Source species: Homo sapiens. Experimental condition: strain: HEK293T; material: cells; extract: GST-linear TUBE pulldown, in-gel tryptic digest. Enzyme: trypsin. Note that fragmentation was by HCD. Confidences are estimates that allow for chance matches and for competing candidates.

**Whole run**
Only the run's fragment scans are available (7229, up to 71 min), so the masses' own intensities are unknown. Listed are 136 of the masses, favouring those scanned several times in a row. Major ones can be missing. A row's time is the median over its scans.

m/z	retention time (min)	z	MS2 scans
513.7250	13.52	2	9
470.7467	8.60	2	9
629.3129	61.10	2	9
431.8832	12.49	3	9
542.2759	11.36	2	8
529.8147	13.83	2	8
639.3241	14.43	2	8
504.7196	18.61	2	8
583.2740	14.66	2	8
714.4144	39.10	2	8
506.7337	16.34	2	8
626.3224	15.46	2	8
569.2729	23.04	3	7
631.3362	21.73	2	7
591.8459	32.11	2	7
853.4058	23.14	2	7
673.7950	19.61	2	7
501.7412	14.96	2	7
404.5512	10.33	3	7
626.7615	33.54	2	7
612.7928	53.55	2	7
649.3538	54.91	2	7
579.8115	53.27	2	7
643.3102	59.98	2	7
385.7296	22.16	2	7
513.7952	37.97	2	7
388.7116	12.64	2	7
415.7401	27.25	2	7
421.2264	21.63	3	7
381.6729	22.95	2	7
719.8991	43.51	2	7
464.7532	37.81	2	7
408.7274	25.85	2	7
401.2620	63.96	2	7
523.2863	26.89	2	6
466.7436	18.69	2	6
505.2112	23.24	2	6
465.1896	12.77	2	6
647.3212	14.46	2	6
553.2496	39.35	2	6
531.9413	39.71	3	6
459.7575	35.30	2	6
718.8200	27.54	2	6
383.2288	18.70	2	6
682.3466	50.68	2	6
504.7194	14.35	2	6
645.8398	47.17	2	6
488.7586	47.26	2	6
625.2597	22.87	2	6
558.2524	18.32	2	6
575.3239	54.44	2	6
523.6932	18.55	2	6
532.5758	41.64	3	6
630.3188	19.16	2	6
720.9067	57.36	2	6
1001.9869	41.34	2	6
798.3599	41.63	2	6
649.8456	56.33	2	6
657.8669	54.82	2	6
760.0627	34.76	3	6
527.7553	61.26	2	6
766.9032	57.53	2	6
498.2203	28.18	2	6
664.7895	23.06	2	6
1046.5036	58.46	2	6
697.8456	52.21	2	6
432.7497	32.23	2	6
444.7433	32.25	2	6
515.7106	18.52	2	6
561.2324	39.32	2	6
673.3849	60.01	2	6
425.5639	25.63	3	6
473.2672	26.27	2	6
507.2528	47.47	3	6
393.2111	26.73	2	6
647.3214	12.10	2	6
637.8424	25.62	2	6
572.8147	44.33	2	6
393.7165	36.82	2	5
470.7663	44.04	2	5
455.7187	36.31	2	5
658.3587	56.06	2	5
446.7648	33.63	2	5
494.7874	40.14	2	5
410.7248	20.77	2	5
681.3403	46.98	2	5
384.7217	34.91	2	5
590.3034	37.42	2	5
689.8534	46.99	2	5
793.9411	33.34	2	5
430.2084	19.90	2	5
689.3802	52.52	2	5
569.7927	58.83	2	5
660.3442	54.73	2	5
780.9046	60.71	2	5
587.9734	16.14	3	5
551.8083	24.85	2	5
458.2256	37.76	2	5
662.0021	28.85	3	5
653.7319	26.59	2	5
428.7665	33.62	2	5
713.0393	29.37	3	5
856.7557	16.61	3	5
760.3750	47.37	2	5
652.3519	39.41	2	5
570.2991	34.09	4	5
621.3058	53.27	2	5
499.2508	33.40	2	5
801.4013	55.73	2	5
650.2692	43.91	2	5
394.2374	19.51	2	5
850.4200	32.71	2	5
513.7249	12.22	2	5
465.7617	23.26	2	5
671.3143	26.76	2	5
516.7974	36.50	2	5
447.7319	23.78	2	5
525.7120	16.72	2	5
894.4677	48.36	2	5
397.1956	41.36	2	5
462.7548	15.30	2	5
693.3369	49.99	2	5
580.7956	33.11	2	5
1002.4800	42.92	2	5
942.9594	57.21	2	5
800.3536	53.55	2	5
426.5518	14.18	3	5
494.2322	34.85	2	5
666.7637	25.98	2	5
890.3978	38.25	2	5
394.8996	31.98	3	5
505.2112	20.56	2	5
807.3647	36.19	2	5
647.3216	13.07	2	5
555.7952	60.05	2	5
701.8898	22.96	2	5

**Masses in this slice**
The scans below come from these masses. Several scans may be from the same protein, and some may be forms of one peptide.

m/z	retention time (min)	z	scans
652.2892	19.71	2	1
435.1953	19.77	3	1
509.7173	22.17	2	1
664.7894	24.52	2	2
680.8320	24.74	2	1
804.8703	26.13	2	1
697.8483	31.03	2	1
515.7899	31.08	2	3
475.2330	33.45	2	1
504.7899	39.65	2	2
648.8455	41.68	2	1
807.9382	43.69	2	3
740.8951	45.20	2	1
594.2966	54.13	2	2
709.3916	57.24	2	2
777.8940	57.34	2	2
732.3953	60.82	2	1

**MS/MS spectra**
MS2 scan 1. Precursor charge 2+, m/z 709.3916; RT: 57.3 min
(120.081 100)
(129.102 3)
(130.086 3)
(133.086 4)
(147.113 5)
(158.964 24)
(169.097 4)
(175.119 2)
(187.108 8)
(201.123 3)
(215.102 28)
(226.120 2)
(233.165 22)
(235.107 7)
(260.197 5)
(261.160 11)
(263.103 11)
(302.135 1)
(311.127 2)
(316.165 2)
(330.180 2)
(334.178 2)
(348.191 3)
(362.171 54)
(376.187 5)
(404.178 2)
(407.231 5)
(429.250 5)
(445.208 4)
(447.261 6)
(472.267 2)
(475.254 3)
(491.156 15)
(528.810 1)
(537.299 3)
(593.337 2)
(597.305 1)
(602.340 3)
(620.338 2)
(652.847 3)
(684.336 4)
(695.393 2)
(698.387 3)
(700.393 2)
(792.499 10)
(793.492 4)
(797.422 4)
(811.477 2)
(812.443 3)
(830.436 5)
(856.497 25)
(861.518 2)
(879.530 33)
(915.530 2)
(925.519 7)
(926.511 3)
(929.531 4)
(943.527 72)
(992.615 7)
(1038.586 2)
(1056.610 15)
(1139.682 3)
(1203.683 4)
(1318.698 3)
Assignments:
y1	147.113
y2	260.197
y3	407.231
y7	856.497
y8	943.527
y8^2+	472.267
y9	1056.610
y9^2+	528.810
y10	1203.683
y10^2+	602.340
y11	1318.698
b2	215.102
b3	362.171
b4	475.254
y1-18	129.102
y1-17	130.086
y5-18	597.305
y7-64	792.499
y8-64	879.530
y8-18	925.519
y9-64	992.615
y10-64	1139.682
y10-18^2+	593.337
a2	187.108
a3	334.178
a4	447.261
precursor-18^2+	700.393
int. LS	201.123
int. FL-28	233.165
int. DF-28	235.107
int. FL	261.160
int. DF	263.103
int. FLS-18	330.180
int. FLS	348.191
int. DFL	376.187
imm. F	120.081
Peptide candidates: {"VDFLSKLPE[Dehydrated]M[Oxidation]LK": "85%"}
Source protein: Glutathione S-transferase class-mu 26 kDa isozyme (P08515, Schistosoma japonicum)

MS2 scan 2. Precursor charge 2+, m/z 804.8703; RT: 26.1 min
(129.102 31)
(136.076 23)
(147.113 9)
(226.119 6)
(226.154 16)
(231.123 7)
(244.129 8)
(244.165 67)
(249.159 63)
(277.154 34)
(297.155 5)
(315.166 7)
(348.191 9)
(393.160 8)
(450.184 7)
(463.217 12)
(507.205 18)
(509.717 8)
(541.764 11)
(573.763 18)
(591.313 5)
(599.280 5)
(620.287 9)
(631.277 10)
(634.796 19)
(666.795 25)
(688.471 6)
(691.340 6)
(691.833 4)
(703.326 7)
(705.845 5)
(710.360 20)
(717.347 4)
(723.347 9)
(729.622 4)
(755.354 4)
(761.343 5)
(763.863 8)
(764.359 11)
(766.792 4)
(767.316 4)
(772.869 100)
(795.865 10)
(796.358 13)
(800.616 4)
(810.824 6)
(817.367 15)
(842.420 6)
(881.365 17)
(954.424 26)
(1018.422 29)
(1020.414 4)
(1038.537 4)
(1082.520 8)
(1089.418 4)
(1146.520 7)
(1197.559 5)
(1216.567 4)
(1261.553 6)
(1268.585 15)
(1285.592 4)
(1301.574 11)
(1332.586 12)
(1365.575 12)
Assignments:
y1	147.113
y2	244.165
y3	393.160
y4	450.184
y5	507.205
y6	620.287
y7	767.316
y8	881.365
y9	1018.422
y9^2+	509.717
y10	1146.520
y10^2+	573.763
y11	1261.553
y11^2+	631.277
y12	1332.586
y12^2+	666.795
b2	277.154
b3	348.191
b4	463.217
b5	591.313
b7	842.420
b11	1216.567
b12	1365.575
y1-18	129.102
y2-18	226.154
y7-64	703.326
y8-64	817.367
y9-64	954.424
y10-64	1082.520
y10-64^2+	541.764
y11-64^2+	599.280
y12-64	1268.585
y12-64^2+	634.796
b6-18	710.360
b9-64	1038.537
b12-64	1301.574
a2	249.159
precursor-64^2+	772.869
precursor-18^2+	795.865
precursor-17^2+	796.358
int. DK	244.129
int. ADK	315.166
imm. Y	136.076
Peptide candidates: {"YIADKHNM[+15.9949]LGGC[+45.9877]PK": "90%"}
Source protein: Glutathione S-transferase class-mu 26 kDa isozyme (P08515, Schistosoma japonicum)

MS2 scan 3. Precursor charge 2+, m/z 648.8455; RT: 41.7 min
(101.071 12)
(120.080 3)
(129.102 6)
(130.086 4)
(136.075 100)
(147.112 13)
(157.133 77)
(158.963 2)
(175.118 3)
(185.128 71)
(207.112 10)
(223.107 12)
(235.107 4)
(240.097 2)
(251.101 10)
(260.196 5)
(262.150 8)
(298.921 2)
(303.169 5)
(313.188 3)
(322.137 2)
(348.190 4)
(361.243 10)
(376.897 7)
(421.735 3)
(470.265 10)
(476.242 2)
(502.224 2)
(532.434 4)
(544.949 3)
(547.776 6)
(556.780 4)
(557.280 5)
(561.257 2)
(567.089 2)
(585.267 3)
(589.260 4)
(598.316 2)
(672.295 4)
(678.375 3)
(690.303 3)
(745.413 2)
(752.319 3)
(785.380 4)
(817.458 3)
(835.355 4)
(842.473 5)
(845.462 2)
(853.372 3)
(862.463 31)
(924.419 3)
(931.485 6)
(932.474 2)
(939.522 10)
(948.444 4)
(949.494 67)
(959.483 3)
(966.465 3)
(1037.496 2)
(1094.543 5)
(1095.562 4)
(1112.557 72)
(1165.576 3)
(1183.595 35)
Assignments:
y1	147.112
y2	260.196
y3	361.243
y7	862.463
y8	949.494
y9	1112.557
y9^2+	556.780
y10	1183.595
b2	185.128
b3	348.190
b9	1037.496
y1-18	129.102
y1-17	130.086
y8-18	931.485
y8-17	932.474
y9-18	1094.543
y9-18^2+	547.776
y10-18	1165.576
a2	157.133
int. AY-28	207.112
int. YS-28	223.107
int. AY	235.107
int. YS	251.101
int. AYS	322.137
int. KDFE[Dehydrated]	502.224
imm. F	120.080
imm. Y	136.075
y9^2+ iso1	557.280
Peptide candidates: {"IAYSKDFE[Dehydrated]TLK": "45%", "IAYSKD[Dehydrated]FETLK": "40%"}
Source protein: Glutathione S-transferase class-mu 26 kDa isozyme (P08515, Schistosoma japonicum)

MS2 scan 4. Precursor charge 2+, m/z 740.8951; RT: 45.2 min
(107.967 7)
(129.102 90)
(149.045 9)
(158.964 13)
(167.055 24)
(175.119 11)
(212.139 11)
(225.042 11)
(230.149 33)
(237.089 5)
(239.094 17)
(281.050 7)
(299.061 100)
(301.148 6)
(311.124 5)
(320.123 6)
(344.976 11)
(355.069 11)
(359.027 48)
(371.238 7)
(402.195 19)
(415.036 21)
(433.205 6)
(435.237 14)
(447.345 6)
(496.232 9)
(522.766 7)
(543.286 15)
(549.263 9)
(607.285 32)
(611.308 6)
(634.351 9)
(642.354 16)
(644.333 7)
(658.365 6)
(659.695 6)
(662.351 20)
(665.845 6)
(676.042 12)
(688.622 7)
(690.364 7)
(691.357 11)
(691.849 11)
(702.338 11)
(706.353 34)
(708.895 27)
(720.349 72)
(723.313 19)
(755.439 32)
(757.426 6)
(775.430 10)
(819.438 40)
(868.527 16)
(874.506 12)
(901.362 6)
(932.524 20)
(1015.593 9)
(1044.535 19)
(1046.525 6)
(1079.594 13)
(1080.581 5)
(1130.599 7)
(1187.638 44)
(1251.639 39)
Assignments:
y1	175.119
y3	435.237
y5	607.285
y6	706.353
y7	819.438
y8	932.524
y9	1079.594
y11	1251.639
y12^2+	690.364
b2	230.149
b4	402.195
b5	549.263
b6	662.351
b7	775.430
b8	874.506
y3-64	371.238
y5-64	543.286
y6-64	642.354
y7-64	755.439
y8-64	868.527
y9-64	1015.593
y11-64	1187.638
b2-18	212.139
b6-18	644.333
b7-18	757.426
a6	634.351
precursor-64^2+	708.895
int. KGD	301.148
int. GDF	320.123
int. GDFI	433.205
Peptide candidates: {"TKGDFILVGDLM[Oxidation]R": "99%"}
Source protein: DNA damage-binding protein 1 (DDB1, Q16531)

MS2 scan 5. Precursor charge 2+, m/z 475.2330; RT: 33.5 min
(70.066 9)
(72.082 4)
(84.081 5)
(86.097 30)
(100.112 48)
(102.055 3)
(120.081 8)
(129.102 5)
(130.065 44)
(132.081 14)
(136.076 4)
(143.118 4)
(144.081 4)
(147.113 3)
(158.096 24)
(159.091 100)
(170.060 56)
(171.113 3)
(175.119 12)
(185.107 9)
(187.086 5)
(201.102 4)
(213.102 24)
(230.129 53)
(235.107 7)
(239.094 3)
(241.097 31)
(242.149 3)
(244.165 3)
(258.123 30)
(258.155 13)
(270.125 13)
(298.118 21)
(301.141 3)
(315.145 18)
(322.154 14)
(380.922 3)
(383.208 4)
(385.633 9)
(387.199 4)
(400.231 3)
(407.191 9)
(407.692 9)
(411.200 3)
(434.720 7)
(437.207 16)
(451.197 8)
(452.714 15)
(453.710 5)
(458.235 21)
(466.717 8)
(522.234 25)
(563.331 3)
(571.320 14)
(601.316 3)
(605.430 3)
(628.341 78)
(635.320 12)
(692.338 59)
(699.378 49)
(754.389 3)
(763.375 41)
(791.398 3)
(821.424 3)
Assignments:
y1	175.119
y2	322.154
y3	451.197
y4	522.234
y5	635.320
y6	692.338
y7	763.375
b2	258.123
b3	315.145
y2-64	258.155
y3-64	387.199
y4-64	458.235
y5-64	571.320
y6-64	628.341
y7-64	699.378
a2	230.129
precursor-17^2+	466.717
int. AGL	242.149
imm. L/I	86.097
imm. E	102.055
imm. W	159.091
Peptide candidates: {"WAGLAEM[Oxidation]R": "99%"}
Source protein: Ubiquitin thioesterase otulin (OTULIN, Q96BN8)

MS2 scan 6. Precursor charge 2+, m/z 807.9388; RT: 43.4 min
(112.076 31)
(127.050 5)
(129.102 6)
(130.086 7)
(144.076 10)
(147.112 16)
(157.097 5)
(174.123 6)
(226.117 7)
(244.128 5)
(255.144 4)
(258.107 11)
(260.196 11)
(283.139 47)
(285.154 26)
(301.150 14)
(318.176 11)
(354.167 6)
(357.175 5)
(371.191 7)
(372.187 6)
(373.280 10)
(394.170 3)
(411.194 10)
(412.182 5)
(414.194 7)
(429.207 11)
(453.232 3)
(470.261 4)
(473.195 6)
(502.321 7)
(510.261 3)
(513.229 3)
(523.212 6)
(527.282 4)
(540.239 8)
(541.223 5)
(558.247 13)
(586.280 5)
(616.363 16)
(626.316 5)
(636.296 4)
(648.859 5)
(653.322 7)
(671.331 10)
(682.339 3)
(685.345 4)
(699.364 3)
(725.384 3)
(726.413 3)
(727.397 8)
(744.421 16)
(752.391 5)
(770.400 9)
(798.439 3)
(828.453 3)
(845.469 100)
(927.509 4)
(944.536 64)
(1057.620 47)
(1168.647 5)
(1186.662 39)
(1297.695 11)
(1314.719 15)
Assignments:
y1	147.112
y2	260.196
y6	744.421
y7	845.469
b3	372.187
b6	770.400
y1-18	129.102
y1-17	130.086
y6-18	726.413
y6-17	727.397
b4-18	510.261
b6-18	752.391
int. LEN	357.175
Peptide candidates: {"KENK[Formyl]ELTLENQIK": "40%"}
Source protein: Probable JmjC domain-containing histone demethylation protein 2C (JMJD1C, Q15652), if the peptide is right

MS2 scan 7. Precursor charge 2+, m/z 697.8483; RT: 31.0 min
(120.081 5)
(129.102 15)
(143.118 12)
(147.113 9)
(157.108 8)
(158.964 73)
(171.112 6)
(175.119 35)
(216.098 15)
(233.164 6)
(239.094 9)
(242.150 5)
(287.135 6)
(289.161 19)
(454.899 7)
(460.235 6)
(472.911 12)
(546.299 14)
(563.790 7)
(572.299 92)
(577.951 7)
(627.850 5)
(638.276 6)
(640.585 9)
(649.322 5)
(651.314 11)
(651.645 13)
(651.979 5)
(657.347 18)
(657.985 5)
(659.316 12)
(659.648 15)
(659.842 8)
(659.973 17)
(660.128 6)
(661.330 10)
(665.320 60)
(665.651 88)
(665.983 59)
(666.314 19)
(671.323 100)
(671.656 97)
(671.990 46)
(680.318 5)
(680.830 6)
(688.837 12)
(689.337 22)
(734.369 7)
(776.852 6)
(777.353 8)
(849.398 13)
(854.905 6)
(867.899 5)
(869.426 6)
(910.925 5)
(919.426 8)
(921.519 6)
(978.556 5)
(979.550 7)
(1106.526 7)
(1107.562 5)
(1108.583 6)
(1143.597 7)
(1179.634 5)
Assignments:
y1	175.119
y2	289.161
y4	546.299
y5	661.330
b2	242.150
b6	734.369
b7	849.398
b9	1106.526
y1-18	157.108
precursor-18^2+	688.837
precursor-17^2+	689.337
Peptide candidates: {"LQLLEDDKENR and a sodium ion in place of a proton (+21.982 Da), position not fixed by the fragments": "25%"}
Source protein: Poly [ADP-ribose] polymerase 1 (PARP1, P09874), if the peptide is right

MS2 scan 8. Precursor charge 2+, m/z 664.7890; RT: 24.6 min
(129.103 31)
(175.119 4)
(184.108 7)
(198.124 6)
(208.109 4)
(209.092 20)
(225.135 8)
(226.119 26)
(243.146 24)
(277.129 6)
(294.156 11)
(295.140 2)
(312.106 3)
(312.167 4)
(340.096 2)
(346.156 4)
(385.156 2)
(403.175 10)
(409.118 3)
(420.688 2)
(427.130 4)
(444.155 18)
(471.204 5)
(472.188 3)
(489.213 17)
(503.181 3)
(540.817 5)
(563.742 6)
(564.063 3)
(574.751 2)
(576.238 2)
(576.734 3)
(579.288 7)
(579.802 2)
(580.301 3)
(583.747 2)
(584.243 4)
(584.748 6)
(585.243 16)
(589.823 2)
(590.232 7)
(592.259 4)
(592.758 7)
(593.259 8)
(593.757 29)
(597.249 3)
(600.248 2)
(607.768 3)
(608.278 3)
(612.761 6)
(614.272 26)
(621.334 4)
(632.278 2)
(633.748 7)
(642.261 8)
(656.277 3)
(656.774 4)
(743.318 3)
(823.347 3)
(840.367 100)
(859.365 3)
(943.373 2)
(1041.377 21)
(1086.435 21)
Assignments: none
Peptide candidates: no confident match

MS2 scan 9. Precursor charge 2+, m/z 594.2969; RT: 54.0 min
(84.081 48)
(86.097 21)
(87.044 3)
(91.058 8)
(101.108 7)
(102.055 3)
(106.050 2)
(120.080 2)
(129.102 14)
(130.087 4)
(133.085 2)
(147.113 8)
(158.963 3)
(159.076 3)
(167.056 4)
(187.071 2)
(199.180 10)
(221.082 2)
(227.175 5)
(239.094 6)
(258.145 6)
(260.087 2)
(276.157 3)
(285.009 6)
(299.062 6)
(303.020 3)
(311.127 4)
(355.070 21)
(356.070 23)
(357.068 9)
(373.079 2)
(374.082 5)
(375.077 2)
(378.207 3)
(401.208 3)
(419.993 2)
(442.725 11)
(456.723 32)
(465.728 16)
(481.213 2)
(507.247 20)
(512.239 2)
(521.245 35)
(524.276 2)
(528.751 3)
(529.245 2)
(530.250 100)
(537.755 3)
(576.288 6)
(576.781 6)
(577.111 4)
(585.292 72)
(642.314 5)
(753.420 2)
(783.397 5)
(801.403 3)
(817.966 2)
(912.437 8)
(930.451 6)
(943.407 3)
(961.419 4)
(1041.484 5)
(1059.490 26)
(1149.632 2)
Assignments:
y1	147.113
y2	276.157
y7	961.419
y7^2+	481.213
y8^2+	537.755
b2	227.175
b4	507.247
b6	783.397
b7	912.437
b8	1041.484
y1-18	129.102
y1-17	130.087
y2-18	258.145
y7-18	943.407
y8-18^2+	528.751
y8-17^2+	529.245
a2	199.180
precursor-18^2+	585.292
imm. K-17	84.081
imm. L/I	86.097
imm. K	101.108
imm. E	102.055
Peptide candidates: {"LLLEYLEEK + a calcium ion in place of two protons (+37.947 Da) (site open)": "90%"}
Source protein: Glutathione S-transferase class-mu 26 kDa isozyme (P08515, Schistosoma japonicum)

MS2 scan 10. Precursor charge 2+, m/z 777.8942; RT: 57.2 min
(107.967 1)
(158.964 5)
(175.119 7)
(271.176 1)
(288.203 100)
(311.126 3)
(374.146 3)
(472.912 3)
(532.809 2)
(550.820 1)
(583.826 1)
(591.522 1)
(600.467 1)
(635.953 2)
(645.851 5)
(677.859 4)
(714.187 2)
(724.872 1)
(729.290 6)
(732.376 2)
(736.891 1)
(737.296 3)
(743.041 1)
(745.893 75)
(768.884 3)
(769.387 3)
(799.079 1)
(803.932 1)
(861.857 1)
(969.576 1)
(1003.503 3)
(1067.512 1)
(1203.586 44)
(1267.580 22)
Assignments: none
Peptide candidates: not identified

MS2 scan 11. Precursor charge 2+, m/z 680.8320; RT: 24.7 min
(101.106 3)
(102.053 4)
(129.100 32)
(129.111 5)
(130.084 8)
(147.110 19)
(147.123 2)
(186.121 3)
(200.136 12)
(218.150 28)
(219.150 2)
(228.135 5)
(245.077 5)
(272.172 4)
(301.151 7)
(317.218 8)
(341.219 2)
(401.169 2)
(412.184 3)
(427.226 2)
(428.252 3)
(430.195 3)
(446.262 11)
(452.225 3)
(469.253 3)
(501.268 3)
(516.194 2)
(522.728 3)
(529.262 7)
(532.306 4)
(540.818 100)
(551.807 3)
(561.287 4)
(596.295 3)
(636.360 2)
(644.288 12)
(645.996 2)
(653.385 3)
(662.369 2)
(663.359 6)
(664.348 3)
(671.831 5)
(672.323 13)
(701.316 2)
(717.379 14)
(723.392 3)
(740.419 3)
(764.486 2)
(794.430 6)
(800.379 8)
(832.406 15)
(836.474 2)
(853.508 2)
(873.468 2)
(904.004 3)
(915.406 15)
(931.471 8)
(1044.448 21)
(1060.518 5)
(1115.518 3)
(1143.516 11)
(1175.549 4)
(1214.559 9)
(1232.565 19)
Assignments:
y2	218.150
y3	317.218
y4	446.262
y5	561.287
y7	717.379
y8	832.406
y9	931.471
y10	1060.518
y11	1175.549
y12	1232.565
b3	301.151
b4	430.195
b5	529.262
b6	644.288
b7	701.316
b8	800.379
b9	915.406
b10	1044.448
b10^2+	522.728
b11	1143.516
b12	1214.559
y1-17	130.084
y4-18	428.252
b4-18	412.184
a1	101.106
a5	501.268
a11	1115.518
precursor-18^2+	671.831
precursor-17^2+	672.323
int. DE	245.077
int. GDEV	401.169
Peptide candidates: {"KGDEVDGVDEVAK": "99%"}
Source protein: Poly [ADP-ribose] polymerase 1 (PARP1, P09874)

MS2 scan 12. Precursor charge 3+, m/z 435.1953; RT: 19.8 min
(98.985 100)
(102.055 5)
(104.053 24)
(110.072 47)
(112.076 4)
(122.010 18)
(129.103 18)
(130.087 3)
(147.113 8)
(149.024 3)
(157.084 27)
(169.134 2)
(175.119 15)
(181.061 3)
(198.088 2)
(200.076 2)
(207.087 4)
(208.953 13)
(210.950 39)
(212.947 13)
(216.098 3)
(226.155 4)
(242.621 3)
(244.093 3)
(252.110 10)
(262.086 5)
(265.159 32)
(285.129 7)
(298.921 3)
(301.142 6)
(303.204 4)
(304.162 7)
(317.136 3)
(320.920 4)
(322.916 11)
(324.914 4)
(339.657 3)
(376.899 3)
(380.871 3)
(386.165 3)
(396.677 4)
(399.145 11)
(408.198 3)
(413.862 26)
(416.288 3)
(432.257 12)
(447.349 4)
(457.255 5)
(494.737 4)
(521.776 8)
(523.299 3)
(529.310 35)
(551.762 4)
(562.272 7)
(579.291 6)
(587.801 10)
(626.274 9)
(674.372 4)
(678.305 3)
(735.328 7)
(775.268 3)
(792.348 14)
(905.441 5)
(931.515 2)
Assignments:
y1	175.119
y2	304.162
y3	432.257
y4	529.310
y4^2+	265.159
y5	678.305
y5^2+	339.657
y6	735.328
y7	792.348
y7^2+	396.677
y8	905.441
b2	252.110
b3	399.145
b3^2+	200.076
b5^2+	285.129
b6	626.274
b7	775.268
b6-64	562.272
precursor-64^3+	413.862
imm. E	102.055
imm. M	104.053
imm. H	110.072
Peptide candidates: {"HNM[+15.9949]LGGC[+45.9877]PKER": "90%"}
Source protein: Glutathione S-transferase class-mu 26 kDa isozyme (P08515, Schistosoma japonicum)

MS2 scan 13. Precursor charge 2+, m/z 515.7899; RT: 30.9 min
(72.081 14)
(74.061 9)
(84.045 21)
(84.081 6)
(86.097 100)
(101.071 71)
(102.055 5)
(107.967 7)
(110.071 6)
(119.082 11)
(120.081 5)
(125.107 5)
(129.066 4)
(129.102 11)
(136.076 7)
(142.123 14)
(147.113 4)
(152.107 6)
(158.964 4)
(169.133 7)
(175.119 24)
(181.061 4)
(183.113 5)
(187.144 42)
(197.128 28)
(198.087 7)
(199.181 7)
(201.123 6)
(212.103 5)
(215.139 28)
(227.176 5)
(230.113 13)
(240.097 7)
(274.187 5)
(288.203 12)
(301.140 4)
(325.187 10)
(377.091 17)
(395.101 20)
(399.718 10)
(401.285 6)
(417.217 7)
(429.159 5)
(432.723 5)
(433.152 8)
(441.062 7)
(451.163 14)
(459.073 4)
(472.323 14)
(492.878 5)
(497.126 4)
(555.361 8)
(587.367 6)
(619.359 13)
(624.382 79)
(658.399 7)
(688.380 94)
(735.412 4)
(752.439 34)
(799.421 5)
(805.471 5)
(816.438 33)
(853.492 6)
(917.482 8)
Assignments:
y1	175.119
y2	288.203
y3	401.285
y4	472.323
y5	619.359
y6	688.380
y7	816.438
y8	917.482
b2	215.139
y5-64	555.361
y6-64	624.382
y7-64	752.439
y7-18^2+	399.718
y8-64	853.492
b2-18	197.128
b3-18	325.187
a2	187.144
int. QS[Dehydrated]	198.087
int. II-28	199.181
int. TQ-18	212.103
int. II	227.176
int. TQ	230.113
imm. T	74.061
imm. Q-17	84.045
imm. L/I	86.097
imm. Q	101.071
Peptide candidates: {"LTQS[Dehydrated]M[Oxidation]AIIR": "90%"}
Source protein: Glutathione S-transferase class-mu 26 kDa isozyme (P08515, Schistosoma japonicum)

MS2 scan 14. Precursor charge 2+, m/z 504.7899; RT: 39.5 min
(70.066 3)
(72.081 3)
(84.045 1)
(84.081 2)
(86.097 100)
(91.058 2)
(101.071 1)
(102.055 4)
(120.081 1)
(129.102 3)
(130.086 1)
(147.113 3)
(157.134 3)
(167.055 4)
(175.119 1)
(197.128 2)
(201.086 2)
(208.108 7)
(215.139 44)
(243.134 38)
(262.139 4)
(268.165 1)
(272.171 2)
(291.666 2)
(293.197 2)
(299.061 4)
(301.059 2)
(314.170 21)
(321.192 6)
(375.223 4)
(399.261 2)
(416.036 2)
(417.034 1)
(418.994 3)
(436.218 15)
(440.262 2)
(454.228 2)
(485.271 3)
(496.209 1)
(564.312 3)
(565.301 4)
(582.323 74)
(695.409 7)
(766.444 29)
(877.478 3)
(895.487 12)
Assignments: none
Peptide candidates: unassigned

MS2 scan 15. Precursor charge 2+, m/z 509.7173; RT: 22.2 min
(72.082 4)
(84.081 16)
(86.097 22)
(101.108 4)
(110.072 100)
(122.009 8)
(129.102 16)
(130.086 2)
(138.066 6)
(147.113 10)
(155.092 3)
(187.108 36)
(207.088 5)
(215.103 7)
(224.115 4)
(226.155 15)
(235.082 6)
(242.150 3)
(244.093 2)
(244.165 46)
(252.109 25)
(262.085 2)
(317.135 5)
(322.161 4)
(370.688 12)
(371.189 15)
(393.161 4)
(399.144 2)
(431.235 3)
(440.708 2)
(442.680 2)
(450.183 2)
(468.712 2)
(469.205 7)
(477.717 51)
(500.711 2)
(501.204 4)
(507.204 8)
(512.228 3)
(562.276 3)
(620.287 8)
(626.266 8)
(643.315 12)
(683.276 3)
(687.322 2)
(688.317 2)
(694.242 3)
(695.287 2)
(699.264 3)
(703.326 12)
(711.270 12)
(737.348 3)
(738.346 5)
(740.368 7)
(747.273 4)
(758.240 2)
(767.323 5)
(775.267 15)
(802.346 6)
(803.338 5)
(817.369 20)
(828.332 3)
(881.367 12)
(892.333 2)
Against scan 12, this peptide measures about 285.14 Da lighter. The peaks in common include scan 12's b2, b3, b6 and b7. Shifted by that mass: that scan's y3 to 147.113 (y1 here), y4 to 244.165 (y2 here), y5 to 393.161 (y3 here), y6 to 450.183 (y4 here), y7 to 507.204 (y5 here).
Assignments:
y1	147.113
y2	244.165
y3	393.161
y4	450.183
y5	507.204
y6	620.287
y7	767.323
y8	881.367
b2	252.109
b3	399.144
b4	512.228
b6	626.266
b7	775.267
y1-18	129.102
y1-17	130.086
y2-18	226.155
y7-64	703.326
y8-64	817.369
b2-17	235.082
b6-64	562.276
b7-64	711.270
b7-17	758.240
a2	224.115
a7	747.273
precursor-64^2+	477.717
precursor-18^2+	500.711
precursor-17^2+	501.204
int. NM[+15.9949]	262.085
imm. K-17	84.081
imm. L/I	86.097
imm. K	101.108
imm. H	110.072
Peptide candidates: {"HNM[+15.9949]LGGC[+45.9877]PK": "90%"}
Source protein: Glutathione S-transferase class-mu 26 kDa isozyme (P08515, Schistosoma japonicum)

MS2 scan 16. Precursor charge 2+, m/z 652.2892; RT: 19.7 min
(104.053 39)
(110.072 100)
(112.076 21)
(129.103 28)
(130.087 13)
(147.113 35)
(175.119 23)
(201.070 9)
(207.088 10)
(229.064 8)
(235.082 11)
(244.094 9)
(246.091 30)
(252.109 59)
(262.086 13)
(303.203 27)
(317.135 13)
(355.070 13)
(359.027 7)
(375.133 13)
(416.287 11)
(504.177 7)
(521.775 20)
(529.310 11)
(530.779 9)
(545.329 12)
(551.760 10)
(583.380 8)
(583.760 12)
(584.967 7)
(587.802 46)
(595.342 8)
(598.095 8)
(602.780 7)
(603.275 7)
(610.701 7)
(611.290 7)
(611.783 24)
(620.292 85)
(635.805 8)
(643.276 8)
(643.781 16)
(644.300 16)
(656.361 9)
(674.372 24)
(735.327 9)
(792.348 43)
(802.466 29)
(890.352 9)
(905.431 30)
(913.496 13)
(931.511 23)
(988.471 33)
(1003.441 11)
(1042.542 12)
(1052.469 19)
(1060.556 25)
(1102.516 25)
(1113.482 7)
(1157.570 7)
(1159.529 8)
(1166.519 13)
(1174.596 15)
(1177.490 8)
Same neutral mass as scan 12, in a different charge state and at about the same time. The peaks in common include scan 12's b2, y1, y4, y6, y7 and y8.
Assignments:
y1	175.119
y4	529.310
y6	735.327
y7	792.348
y8	905.431
y9	1052.469
y10	1166.519
y10^2+	583.760
b2	252.109
y9-64	988.471
y10-64	1102.516
y10-64^2+	551.760
b2-17	235.082
precursor-64^2+	620.292
precursor-17^2+	643.781
imm. M	104.053
imm. H	110.072
Peptide candidates: {"HNM[+15.9949]LGGC[+45.9877]PKER": "90%"}
Source protein: Glutathione S-transferase class-mu 26 kDa isozyme (P08515, Schistosoma japonicum)

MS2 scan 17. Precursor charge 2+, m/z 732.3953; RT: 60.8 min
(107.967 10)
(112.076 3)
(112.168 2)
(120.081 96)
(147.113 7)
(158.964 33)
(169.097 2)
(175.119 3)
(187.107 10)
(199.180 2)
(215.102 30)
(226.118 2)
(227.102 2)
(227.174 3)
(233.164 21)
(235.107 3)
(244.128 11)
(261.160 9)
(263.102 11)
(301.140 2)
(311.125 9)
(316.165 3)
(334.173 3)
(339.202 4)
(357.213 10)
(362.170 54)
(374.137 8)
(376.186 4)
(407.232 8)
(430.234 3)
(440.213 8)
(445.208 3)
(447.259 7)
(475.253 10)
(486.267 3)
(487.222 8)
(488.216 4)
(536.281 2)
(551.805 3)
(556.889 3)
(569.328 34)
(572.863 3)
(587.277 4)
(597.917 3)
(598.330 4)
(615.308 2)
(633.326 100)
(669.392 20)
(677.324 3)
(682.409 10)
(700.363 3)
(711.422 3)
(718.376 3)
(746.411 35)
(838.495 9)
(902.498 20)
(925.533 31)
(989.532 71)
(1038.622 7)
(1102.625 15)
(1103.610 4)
Relative to scan 1, the neutral mass is about 46.01 Da heavier. Shared peaks include scan 1's b2, b3, b4, y1 and y3. Moved by the same mass: scan 1's y7 to 902.498, y8 to 989.532, y9 to 1102.625.
Assignments:
y1	147.113
y3	407.232
y5	633.326
y6	746.411
y7	902.498
y8	989.532
y9	1102.625
b2	215.102
b3	362.170
b4	475.253
b6	718.376
y5-64	569.328
y6-64	682.409
y8-64	925.533
y8-18^2+	486.267
y9-64	1038.622
b6-18	700.363
a2	187.107
a3	334.173
a4	447.259
int. SK[Formyl]-18	226.118
int. PE	227.102
int. FL-28	233.164
int. DF-28	235.107
int. SK[Formyl]	244.128
int. FL	261.160
int. DF	263.102
int. LSK[Formyl]-18	339.202
int. LSK[Formyl]	357.213
int. PEM[Oxidation]	374.137
int. DFL	376.186
int. LPEM[Oxidation]	487.222
imm. F	120.081
Peptide candidates: {"VDFLSK[Formyl]LPEM[Oxidation]LK": "90%"}
Source protein: Glutathione S-transferase class-mu 26 kDa isozyme (P08515, Schistosoma japonicum)

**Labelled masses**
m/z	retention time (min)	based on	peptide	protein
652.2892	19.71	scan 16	HNM[+15.9949]LGGC[+45.9877]PKER	Glutathione S-transferase class-mu 26 kDa isozyme (P08515)
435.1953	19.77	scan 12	HNM[+15.9949]LGGC[+45.9877]PKER	Glutathione S-transferase class-mu 26 kDa isozyme (P08515)
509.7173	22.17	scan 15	HNM[+15.9949]LGGC[+45.9877]PK	Glutathione S-transferase class-mu 26 kDa isozyme (P08515)
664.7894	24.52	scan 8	not assigned	-
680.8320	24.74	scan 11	KGDEVDGVDEVAK	PARP1
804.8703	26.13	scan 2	YIADKHNM[+15.9949]LGGC[+45.9877]PK	Glutathione S-transferase class-mu 26 kDa isozyme (P08515)
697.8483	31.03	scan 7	LQLLEDDKENR and a sodium ion in place of a proton (+21.982 Da), position not fixed by the fragments (only a guess)	PARP1, if the peptide is right
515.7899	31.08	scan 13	LTQS[Dehydrated]M[Oxidation]AIIR	Glutathione S-transferase class-mu 26 kDa isozyme (P08515)
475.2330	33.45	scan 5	WAGLAEM[Oxidation]R	OTULIN
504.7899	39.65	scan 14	not assigned	-
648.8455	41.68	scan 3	IAYSKDFE[Dehydrated]TLK (site uncertain)	Glutathione S-transferase class-mu 26 kDa isozyme (P08515)
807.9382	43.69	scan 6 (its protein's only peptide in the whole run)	KENK[Formyl]ELTLENQIK (only a guess)	JMJD1C, if the peptide is right (rests on one peptide)
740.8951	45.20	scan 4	TKGDFILVGDLM[Oxidation]R	DDB1
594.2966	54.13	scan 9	LLLEYLEEK and a calcium ion in place of two protons (+37.947 Da), position not fixed by the fragments	Glutathione S-transferase class-mu 26 kDa isozyme (P08515)
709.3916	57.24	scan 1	VDFLSKLPE[Dehydrated]M[Oxidation]LK	Glutathione S-transferase class-mu 26 kDa isozyme (P08515)
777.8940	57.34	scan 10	not assigned	-
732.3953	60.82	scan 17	VDFLSK[Formyl]LPEM[Oxidation]LK	Glutathione S-transferase class-mu 26 kDa isozyme (P08515)

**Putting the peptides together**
- Scans 1, 2, 3, 9, 12, 13, 15, 16 and 17: 7 peptides of Glutathione S-transferase class-mu 26 kDa isozyme (P08515, Schistosoma japonicum). These scans cover residues 19-27, 65-89 and 109-131 of its 218 residues.